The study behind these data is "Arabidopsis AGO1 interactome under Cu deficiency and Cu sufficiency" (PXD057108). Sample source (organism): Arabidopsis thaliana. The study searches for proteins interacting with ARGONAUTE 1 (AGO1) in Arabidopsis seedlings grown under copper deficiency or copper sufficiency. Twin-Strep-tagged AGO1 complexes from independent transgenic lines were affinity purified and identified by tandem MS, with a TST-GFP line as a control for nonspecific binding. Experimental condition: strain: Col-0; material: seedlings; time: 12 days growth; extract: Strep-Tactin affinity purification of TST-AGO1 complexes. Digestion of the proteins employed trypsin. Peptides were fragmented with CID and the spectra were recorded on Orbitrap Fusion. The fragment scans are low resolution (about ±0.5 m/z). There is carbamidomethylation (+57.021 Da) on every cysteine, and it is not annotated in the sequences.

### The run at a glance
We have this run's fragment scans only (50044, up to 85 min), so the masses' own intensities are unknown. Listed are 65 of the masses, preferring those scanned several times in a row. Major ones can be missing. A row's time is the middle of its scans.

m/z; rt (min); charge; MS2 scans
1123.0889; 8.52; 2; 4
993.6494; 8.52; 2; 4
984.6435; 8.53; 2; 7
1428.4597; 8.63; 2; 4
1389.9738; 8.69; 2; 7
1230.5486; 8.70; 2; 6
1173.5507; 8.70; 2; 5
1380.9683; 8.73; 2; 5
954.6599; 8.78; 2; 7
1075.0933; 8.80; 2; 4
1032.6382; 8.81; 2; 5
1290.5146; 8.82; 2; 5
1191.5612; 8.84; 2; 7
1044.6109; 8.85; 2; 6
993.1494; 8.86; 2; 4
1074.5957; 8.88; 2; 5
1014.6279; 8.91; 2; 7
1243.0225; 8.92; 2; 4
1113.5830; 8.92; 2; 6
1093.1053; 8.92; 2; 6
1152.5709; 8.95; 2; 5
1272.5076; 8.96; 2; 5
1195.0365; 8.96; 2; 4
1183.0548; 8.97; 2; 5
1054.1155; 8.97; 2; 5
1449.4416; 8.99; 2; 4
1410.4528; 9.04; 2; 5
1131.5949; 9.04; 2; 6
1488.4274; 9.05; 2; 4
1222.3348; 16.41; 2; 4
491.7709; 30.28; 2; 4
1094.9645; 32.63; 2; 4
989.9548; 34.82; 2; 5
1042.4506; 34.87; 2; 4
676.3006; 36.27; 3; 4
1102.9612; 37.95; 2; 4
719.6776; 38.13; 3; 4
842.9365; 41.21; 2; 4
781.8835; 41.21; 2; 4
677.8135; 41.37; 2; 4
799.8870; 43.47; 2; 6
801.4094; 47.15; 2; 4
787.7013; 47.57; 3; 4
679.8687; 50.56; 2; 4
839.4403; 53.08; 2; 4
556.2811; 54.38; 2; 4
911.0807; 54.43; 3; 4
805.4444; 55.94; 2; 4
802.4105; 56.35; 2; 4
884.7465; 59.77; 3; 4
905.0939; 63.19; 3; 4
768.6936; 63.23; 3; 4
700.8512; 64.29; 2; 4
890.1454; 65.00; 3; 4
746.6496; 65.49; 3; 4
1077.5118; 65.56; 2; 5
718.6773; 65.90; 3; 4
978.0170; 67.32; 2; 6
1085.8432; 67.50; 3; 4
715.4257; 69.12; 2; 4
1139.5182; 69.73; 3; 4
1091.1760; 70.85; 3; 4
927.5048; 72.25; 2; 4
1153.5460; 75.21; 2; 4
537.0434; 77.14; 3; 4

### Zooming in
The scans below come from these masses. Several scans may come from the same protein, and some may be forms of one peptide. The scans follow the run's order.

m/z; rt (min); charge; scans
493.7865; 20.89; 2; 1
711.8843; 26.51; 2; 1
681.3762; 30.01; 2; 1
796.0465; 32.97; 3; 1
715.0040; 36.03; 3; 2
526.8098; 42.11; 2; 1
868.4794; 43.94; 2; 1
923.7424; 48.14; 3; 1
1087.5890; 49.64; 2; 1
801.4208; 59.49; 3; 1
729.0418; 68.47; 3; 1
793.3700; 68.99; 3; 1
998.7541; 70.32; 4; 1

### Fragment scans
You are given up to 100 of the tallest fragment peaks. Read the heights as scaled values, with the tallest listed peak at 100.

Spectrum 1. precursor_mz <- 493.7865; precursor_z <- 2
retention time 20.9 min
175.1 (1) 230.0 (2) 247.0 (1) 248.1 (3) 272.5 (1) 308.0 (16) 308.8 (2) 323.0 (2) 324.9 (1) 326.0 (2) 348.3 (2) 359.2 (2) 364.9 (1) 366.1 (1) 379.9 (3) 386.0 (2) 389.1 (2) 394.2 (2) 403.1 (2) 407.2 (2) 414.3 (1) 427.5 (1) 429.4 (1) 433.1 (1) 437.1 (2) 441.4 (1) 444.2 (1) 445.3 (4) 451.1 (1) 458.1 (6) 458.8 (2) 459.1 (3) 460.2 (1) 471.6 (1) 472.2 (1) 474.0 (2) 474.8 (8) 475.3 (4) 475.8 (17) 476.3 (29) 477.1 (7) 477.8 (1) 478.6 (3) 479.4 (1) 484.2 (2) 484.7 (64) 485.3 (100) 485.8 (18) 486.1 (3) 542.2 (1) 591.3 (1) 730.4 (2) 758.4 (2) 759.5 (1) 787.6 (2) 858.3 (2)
Peptide: NDLAQKVAK (confidence 0.30); alternatively QQLGDKVAK (confidence 0.25); alternatively none of these (confidence 0.45)
Fragment matches for the leading candidate: 445.3 is y4; 485.3 is precursor-H2O^2

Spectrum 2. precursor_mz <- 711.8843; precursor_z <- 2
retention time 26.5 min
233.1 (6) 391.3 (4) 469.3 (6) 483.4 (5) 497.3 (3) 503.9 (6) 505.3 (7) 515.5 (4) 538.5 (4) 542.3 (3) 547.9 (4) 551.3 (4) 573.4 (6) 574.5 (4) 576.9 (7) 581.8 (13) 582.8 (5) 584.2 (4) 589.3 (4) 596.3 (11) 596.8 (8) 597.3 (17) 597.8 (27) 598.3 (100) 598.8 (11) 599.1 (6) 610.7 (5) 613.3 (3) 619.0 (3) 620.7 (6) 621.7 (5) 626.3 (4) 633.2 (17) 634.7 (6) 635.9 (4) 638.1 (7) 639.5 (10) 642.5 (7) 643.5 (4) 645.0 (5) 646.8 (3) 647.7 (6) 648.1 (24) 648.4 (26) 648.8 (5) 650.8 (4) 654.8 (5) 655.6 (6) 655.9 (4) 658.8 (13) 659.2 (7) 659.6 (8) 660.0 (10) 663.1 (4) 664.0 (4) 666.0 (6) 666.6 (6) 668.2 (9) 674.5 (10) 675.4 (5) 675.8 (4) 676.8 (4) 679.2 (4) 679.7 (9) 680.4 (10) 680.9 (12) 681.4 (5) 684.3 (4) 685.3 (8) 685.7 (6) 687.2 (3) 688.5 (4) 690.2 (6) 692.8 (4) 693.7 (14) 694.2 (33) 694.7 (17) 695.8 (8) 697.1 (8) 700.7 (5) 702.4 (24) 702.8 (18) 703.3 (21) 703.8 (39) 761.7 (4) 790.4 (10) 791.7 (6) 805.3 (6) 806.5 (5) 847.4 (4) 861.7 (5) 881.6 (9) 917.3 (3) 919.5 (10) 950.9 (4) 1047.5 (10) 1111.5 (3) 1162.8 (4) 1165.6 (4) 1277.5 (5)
Peptide: LFDKNGDGSITKK (confidence 0.90)
Fragment matches: 233.1 is a2; 581.8 is y11^2; 702.8 is precursor-H2O^2; 703.8 is precursor-NH3^2; 790.4 is b7; 847.4 is b8; 917.3 is b9-NH3; 919.5 is y9; 1047.5 is b10 or y10

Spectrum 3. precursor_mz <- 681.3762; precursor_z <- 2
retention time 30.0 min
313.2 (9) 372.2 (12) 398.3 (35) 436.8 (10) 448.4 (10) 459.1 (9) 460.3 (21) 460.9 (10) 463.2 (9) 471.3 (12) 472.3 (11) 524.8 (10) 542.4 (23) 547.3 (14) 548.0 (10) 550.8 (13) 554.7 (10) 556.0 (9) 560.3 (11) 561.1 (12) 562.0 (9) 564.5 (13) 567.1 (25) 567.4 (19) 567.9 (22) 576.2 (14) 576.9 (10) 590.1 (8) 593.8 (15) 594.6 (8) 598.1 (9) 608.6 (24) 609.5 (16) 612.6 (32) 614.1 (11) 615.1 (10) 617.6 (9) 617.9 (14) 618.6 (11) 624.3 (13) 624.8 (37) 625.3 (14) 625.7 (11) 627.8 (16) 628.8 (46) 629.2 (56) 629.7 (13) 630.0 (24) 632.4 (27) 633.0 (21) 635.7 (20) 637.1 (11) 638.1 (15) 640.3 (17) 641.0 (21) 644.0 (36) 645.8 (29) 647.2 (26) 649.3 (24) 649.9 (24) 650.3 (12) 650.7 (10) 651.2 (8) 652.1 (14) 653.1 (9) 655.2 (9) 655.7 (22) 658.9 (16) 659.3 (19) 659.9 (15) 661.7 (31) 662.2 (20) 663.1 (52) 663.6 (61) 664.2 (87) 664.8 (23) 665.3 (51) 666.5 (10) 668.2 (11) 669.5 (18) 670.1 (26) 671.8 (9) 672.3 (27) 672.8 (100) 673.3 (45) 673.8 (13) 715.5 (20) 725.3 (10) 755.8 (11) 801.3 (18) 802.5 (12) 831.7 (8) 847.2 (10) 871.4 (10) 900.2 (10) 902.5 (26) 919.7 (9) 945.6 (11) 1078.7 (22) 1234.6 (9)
Peptide: GKVYIAGAAAPESK (confidence 0.98)
Fragment matches: 448.4 is b4; 460.3 is y4; 632.4 is b6; 672.8 is precursor-H2O^2; 673.3 is y7; 801.3 is y9; 902.5 is b10

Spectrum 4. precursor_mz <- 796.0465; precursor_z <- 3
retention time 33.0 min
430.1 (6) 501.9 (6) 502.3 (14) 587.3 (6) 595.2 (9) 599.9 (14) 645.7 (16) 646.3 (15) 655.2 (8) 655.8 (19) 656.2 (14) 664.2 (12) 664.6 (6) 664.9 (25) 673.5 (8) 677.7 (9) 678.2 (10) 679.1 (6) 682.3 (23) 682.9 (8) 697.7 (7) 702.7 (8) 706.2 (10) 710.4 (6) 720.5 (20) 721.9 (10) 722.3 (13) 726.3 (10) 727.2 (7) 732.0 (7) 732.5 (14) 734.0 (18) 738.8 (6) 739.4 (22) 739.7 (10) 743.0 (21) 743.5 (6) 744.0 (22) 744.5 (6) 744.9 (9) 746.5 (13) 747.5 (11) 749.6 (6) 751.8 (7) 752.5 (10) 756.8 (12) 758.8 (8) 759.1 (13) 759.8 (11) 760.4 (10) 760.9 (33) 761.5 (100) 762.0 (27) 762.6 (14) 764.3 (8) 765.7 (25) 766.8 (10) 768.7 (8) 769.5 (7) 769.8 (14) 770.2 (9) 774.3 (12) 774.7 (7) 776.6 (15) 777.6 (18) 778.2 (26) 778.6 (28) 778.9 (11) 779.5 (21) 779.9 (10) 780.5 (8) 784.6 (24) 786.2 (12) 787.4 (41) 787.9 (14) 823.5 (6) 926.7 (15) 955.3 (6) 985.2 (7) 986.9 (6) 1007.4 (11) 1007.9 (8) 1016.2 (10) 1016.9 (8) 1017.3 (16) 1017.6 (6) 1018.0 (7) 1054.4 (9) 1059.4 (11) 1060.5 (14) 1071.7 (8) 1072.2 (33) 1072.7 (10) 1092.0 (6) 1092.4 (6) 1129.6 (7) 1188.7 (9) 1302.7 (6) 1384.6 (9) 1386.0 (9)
Peptide: SRTIEVEEDEPVKEGEEGEPK (confidence 0.90)
Fragment matches: 501.9 is y9^2; 587.3 is b5; 599.9 is y11^2; 664.6 is y12^2; 721.9 is y13^2; 756.8 is b13^2; 787.4 is a7; 1007.4 is b18^2; 1059.4 is b9; 1072.2 is y19^2 or b19^2; 1384.6 is b12

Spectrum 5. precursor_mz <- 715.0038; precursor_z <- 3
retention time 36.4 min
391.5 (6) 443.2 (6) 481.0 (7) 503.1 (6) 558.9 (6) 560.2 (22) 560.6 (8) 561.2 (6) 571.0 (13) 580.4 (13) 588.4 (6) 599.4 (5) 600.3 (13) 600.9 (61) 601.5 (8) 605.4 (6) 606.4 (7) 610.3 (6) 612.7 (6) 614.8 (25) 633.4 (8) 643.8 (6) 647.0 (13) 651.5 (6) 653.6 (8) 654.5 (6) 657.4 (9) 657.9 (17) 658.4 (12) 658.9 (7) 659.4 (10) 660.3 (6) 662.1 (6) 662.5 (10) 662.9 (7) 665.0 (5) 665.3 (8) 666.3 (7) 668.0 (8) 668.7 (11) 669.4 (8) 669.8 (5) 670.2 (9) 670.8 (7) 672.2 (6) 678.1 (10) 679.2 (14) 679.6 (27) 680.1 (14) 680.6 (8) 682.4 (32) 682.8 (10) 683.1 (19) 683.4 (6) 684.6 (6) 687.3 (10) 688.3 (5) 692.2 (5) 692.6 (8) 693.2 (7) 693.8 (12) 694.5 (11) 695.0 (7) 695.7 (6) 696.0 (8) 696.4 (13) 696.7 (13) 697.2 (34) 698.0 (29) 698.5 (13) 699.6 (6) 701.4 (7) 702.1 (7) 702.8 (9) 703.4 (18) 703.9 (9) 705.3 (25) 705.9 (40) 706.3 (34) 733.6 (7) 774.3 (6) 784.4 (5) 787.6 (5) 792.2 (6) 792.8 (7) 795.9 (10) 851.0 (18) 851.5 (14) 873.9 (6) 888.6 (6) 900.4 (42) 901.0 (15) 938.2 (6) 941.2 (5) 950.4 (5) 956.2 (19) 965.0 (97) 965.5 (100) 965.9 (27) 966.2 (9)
Peptide: TIEVEEDEPVKEGEEGEPK (confidence 0.90)
Fragment matches: 443.2 is b4; 600.9 is y16^3; 701.4 is b6; 851.0 is y15^2; 900.4 is y16^2; 965.0 is y17^2

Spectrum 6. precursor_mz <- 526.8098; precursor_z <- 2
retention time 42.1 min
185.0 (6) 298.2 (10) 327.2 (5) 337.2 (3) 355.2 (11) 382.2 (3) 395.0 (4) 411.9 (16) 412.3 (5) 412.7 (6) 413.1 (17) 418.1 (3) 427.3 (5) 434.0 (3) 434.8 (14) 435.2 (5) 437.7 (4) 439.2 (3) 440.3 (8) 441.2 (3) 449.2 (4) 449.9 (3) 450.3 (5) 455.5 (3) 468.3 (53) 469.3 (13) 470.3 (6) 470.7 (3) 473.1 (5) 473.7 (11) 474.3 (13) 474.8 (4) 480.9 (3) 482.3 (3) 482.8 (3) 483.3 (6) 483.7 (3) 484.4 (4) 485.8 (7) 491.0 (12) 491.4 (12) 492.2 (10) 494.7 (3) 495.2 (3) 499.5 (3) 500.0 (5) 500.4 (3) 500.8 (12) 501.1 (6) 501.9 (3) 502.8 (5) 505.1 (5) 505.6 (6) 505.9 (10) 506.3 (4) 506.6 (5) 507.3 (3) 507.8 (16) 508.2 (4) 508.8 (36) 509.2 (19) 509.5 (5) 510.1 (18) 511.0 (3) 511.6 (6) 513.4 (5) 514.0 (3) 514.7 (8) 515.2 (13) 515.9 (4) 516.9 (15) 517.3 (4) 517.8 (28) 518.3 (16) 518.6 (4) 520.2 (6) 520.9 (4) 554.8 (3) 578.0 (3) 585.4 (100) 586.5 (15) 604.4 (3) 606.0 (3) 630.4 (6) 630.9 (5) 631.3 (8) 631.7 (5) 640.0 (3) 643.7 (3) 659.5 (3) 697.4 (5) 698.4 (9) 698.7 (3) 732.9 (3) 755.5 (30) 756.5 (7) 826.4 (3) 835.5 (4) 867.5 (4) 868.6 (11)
Peptide: SPLGIPNGVAK (confidence 0.99)
Fragment matches: 185.0 is b2; 298.2 is b3; 327.2 is a4; 337.2 is b4-H2O; 355.2 is b4; 434.8 is y9^2; 450.3 is b5-H2O; 468.3 is b5; 469.3 is b5 iso1; 517.8 is precursor-H2O^2; 585.4 is y6; 586.5 is y6 iso1; 698.4 is y7; 755.5 is y8; 756.5 is y8 iso1; 835.5 is b9; 868.6 is y9

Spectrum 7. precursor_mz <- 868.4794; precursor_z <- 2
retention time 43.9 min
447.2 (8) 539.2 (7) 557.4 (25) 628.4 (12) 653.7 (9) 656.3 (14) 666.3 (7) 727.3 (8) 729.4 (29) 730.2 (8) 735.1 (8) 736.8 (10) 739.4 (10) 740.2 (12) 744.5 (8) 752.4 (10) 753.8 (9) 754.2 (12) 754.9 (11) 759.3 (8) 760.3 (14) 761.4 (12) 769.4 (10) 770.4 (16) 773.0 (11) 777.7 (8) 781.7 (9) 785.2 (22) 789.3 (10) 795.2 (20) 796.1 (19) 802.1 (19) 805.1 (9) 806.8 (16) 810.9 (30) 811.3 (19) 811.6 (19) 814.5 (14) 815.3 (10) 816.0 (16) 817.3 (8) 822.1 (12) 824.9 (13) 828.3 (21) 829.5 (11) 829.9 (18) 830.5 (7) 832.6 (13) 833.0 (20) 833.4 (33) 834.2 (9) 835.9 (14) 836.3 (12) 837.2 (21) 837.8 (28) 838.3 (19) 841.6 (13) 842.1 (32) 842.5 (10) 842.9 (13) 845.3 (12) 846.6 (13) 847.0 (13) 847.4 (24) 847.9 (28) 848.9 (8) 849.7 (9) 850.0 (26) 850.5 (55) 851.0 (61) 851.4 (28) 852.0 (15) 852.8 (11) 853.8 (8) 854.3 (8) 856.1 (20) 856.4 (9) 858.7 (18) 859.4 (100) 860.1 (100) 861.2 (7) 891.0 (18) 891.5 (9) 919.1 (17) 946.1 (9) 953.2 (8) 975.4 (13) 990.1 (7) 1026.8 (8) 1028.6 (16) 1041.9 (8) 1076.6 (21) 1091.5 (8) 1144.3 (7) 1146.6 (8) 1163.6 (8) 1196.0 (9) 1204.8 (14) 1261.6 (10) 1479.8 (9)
Peptide: QKFQQTFVTAPATLR (confidence 0.99)
Fragment matches: 557.4 is y5; 628.4 is y6; 729.4 is y7; 730.2 is y7 iso1; 744.5 is b6-NH3; 828.3 is y8; 829.5 is y8 iso1; 859.4 is precursor-H2O^2; 891.5 is b7-NH3; 975.4 is y9; 1076.6 is y10; 1091.5 is b9-NH3; 1204.8 is y11; 1479.8 is y13

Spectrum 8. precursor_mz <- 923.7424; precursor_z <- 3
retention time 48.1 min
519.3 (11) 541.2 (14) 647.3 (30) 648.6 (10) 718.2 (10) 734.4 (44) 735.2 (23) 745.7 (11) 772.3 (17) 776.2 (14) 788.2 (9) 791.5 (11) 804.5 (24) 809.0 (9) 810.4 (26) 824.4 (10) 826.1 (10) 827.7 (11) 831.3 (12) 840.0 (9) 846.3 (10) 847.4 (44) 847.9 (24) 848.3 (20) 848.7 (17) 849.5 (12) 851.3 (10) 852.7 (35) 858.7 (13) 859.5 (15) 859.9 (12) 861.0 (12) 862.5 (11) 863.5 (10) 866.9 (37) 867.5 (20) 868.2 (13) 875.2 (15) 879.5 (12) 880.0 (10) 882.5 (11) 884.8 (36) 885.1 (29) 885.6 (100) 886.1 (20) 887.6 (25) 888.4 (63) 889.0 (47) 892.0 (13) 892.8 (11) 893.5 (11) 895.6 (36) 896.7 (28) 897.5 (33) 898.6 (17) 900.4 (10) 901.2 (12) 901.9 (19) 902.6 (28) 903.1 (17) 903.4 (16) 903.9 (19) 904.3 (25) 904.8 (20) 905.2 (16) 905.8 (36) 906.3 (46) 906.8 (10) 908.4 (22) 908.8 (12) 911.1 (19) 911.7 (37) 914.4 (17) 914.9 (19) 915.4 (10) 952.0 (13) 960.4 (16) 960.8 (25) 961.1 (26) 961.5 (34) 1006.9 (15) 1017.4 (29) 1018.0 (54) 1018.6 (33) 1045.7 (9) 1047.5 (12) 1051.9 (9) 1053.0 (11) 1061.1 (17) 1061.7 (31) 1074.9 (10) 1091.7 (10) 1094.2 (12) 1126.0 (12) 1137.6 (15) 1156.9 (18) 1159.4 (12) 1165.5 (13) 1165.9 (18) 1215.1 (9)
Peptide: M(ox)HFHDCFVQGCDGSILISGANTER with an M+2 precursor (confidence 0.90)
Fragment matches: 519.3 is y4; 647.3 is y6; 734.4 is y7; 735.2 is y7 iso1; 804.5 is b13^2; 847.4 is y8; 847.9 is b14^2; 889.0 is y17^2; 904.3 is b15^2; 960.4 is y9; 961.1 is b16^2; 1017.4 is b17^2; 1061.1 is b18^2

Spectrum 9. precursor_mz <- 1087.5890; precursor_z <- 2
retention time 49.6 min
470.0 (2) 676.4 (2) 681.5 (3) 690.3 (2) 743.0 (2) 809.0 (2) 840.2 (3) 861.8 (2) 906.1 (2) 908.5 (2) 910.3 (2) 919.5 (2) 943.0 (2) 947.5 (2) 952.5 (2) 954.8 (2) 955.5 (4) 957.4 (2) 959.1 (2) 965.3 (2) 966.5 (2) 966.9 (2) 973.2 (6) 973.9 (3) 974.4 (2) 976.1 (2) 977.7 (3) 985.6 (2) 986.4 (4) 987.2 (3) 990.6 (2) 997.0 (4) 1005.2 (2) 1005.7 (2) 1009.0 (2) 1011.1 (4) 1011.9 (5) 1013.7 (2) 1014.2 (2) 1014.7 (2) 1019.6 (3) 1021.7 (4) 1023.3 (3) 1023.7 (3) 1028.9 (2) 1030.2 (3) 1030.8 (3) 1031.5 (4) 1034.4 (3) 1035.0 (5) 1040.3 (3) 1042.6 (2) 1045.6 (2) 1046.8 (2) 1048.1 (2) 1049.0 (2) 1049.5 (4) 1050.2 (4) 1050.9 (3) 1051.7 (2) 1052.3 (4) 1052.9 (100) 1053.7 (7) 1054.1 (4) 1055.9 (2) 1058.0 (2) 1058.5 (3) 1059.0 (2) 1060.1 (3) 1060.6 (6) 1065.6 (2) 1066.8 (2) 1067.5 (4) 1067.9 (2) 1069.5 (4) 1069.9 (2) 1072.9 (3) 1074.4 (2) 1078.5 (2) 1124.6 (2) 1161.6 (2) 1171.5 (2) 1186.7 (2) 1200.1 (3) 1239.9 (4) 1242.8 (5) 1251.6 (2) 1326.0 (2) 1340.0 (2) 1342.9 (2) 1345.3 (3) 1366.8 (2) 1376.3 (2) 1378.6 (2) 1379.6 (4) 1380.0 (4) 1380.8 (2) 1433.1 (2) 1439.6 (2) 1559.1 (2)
Peptide: ILEINPDHPIIKDLNAACK (confidence 0.50); alternatively none of these (confidence 0.50)
Fragment matches: 919.5 is y8; 1242.8 is y11

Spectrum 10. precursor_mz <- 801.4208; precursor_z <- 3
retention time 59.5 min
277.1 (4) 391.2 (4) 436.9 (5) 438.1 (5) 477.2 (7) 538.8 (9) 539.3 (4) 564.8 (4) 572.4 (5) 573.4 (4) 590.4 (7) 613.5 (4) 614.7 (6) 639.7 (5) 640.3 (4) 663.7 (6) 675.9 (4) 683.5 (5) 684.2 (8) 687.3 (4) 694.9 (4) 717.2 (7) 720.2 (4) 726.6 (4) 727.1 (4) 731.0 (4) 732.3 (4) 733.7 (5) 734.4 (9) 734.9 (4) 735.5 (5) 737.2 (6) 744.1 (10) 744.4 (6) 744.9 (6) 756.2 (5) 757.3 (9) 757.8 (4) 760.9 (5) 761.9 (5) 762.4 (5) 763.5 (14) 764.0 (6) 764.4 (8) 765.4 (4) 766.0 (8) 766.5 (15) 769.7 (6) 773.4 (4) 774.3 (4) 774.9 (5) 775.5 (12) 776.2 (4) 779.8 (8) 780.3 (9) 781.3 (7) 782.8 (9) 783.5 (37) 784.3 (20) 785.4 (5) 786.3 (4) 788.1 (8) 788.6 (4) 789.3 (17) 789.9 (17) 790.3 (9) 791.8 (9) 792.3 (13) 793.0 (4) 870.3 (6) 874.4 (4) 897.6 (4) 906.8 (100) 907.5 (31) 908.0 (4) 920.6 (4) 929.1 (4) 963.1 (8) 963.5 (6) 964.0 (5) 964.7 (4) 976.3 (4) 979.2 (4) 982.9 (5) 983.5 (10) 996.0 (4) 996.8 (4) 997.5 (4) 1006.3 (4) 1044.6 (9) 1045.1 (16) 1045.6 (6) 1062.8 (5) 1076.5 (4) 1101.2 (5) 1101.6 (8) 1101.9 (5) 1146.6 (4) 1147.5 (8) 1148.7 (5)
Peptide: SILYIPGMGPLNNEDVTNPKTK with an M+1 precursor (confidence 0.80); alternatively none of these (confidence 0.20)
Fragment matches: 477.2 is b4; 590.4 is b5; 744.4 is b7; 906.8 is y17^2; 907.5 is b17^2; 1044.6 is y19^2

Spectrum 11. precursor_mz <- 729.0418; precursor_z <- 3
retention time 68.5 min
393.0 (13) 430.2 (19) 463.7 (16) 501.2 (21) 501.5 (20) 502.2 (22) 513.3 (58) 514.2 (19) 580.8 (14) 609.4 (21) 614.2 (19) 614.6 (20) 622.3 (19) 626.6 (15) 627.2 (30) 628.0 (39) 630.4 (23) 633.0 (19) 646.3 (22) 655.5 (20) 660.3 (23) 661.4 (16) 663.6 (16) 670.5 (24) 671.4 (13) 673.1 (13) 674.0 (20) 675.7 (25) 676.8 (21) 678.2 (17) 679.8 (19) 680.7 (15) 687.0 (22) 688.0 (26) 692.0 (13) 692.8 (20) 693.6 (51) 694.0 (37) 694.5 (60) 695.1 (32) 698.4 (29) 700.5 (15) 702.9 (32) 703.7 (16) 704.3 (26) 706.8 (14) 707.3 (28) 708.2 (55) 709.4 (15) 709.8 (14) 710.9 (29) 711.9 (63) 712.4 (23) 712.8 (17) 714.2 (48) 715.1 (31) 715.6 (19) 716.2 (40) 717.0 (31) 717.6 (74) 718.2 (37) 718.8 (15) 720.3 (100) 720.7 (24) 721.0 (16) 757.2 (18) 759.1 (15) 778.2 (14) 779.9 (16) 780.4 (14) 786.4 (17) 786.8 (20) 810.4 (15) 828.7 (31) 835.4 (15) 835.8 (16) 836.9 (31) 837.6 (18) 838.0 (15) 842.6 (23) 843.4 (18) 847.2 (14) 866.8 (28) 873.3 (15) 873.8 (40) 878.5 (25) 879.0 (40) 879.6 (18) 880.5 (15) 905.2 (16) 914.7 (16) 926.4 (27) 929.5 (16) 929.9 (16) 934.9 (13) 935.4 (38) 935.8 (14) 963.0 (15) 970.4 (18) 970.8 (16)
Peptide: QLEAACPGVVSCADILALAAR (confidence 0.99)
Fragment matches: 430.2 is y4; 501.2 is y5; 513.3 is b5 or b10^2; 580.8 is y11^2; 628.0 is b12-H2O^2; 630.4 is y12^2; 786.4 is b15^2; 836.9 is y16^2; 842.6 is y8; 878.5 is b17^2; 926.4 is b9; 935.4 is b18^2

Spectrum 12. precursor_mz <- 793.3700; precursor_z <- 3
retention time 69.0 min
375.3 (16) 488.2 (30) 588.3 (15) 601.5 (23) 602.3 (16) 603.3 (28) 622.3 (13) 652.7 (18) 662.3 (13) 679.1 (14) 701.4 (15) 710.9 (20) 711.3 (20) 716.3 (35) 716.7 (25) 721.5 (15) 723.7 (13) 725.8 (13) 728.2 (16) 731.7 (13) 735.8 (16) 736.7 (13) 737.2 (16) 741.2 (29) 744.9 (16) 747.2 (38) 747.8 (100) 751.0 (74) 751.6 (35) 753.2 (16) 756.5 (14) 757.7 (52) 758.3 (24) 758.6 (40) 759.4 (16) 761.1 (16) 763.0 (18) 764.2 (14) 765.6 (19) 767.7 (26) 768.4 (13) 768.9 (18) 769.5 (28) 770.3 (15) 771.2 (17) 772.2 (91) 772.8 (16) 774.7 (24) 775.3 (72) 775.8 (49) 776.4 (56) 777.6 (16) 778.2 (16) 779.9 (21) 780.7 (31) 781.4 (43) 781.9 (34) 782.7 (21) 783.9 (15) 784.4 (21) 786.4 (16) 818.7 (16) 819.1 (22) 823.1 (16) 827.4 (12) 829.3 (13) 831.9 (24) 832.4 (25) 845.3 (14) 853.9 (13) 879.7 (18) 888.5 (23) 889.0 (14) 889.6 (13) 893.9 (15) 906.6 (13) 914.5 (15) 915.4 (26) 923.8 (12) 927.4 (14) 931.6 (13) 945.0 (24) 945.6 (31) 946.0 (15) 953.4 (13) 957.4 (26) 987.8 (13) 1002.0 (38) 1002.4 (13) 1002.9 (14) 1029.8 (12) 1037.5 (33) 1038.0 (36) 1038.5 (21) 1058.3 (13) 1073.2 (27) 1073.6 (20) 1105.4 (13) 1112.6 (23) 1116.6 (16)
Peptide: VLGQGDADASDCMNDILAQVASK (confidence 0.90)
Fragment matches: 603.3 is y6; 716.3 is y7; 775.3 is b15^2; 827.4 is b9; 831.9 is b16^2; 888.5 is b17^2; 914.5 is b10; 1038.0 is b20^2; 1073.2 is b21^2; 1116.6 is b22^2

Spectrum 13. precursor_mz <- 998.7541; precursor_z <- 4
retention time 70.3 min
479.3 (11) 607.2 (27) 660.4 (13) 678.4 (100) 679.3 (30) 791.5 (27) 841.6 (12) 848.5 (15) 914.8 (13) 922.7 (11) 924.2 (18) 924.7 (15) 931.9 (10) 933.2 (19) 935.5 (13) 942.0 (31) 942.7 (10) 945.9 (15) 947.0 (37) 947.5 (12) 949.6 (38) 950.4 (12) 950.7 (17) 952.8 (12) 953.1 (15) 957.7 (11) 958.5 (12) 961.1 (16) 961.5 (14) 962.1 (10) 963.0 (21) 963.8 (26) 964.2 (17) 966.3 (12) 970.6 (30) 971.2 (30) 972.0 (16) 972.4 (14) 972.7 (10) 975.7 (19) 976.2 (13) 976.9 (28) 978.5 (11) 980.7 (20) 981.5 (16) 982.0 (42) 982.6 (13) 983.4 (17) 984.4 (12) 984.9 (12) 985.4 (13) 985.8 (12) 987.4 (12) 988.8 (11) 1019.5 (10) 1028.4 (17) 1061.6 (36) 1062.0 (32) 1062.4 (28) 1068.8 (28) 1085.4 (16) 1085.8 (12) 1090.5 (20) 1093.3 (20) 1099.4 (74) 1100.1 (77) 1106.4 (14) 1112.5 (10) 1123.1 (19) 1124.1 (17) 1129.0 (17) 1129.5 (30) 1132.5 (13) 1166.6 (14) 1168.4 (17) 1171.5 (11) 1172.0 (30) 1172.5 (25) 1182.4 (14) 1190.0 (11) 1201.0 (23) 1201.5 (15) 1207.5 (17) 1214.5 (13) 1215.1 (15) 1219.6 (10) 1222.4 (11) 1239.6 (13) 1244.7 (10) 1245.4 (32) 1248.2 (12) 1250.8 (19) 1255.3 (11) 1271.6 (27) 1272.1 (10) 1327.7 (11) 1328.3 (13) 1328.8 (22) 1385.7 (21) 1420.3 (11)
Peptide: IKPDPDNGTITITDTGIGMTKEELIDCLGTIAQSGTSK with an M+1 precursor (confidence 0.50); alternatively IKPDPDN(deam)GTITITDTGIGMTKEELIDCLGTIAQSGTSK (confidence 0.30); alternatively none of these (confidence 0.20)
Fragment matches for the leading candidate: 479.3 is y5; 607.2 is y6; 678.4 is y7; 679.3 is y7 iso1; 791.5 is y8; 949.6 is y10; 971.2 is b19^2; 1085.8 is b21^2; 1172.0 is b33^3; 1327.7 is b25^2; 1420.3 is y27^2

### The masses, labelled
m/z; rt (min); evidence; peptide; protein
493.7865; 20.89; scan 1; NDLAQKVAK (only a guess); -
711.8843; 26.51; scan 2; LFDKNGDGSITKK; CML12
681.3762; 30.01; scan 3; GKVYIAGAAAPESK; PsbP C-terminal domain-containing protein (A0A5S9Y866)
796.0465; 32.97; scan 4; SRTIEVEEDEPVKEGEEGEPK; HSP90-5
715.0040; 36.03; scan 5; TIEVEEDEPVKEGEEGEPK; HSP90-5
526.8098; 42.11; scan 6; SPLGIPNGVAK; At1g60070
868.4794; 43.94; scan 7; QKFQQTFVTAPATLR; PER45 (or a close relative)
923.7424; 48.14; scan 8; M(ox)HFHDCFVQGCDGSILISGANTER with an M+2 precursor; PER71
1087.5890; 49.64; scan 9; ILEINPDHPIIKDLNAACK (only a guess); HSP90-5, if the peptide is right
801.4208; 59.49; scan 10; SILYIPGMGPLNNEDVTNPKTK with an M+1 precursor (uncertain); HSP90-5, if the peptide is right
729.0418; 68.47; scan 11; QLEAACPGVVSCADILALAAR; PER71 (or a close relative)
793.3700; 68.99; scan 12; VLGQGDADASDCMNDILAQVASK; At1g60070
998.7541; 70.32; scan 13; IKPDPDNGTITITDTGIGMTKEELIDCLGTIAQSGTSK with an M+1 precursor (uncertain); HSP90-5, if the peptide is right

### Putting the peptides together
- Scans 4 and 5: 2 peptides of Heat shock protein 90-5, chloroplastic (HSP90-5, Q9SIF2). These scans cover residues 293-313 of its 780 residues. Scans 9, 10 and 13 may belong here too.
- Scans 6 and 12: 2 peptides of AP-1 complex subunit gamma-2 (At1g60070, Q9ZUI6). These scans cover residues 259-281 and 616-626 of its 862 residues.
- Scans 8 and 11: 2 peptides of Peroxidase 71 (PER71, Q43387). These scans cover residues 72-95 and 115-135 of its 328 residues. 1 of the peptides could also come from a close relative.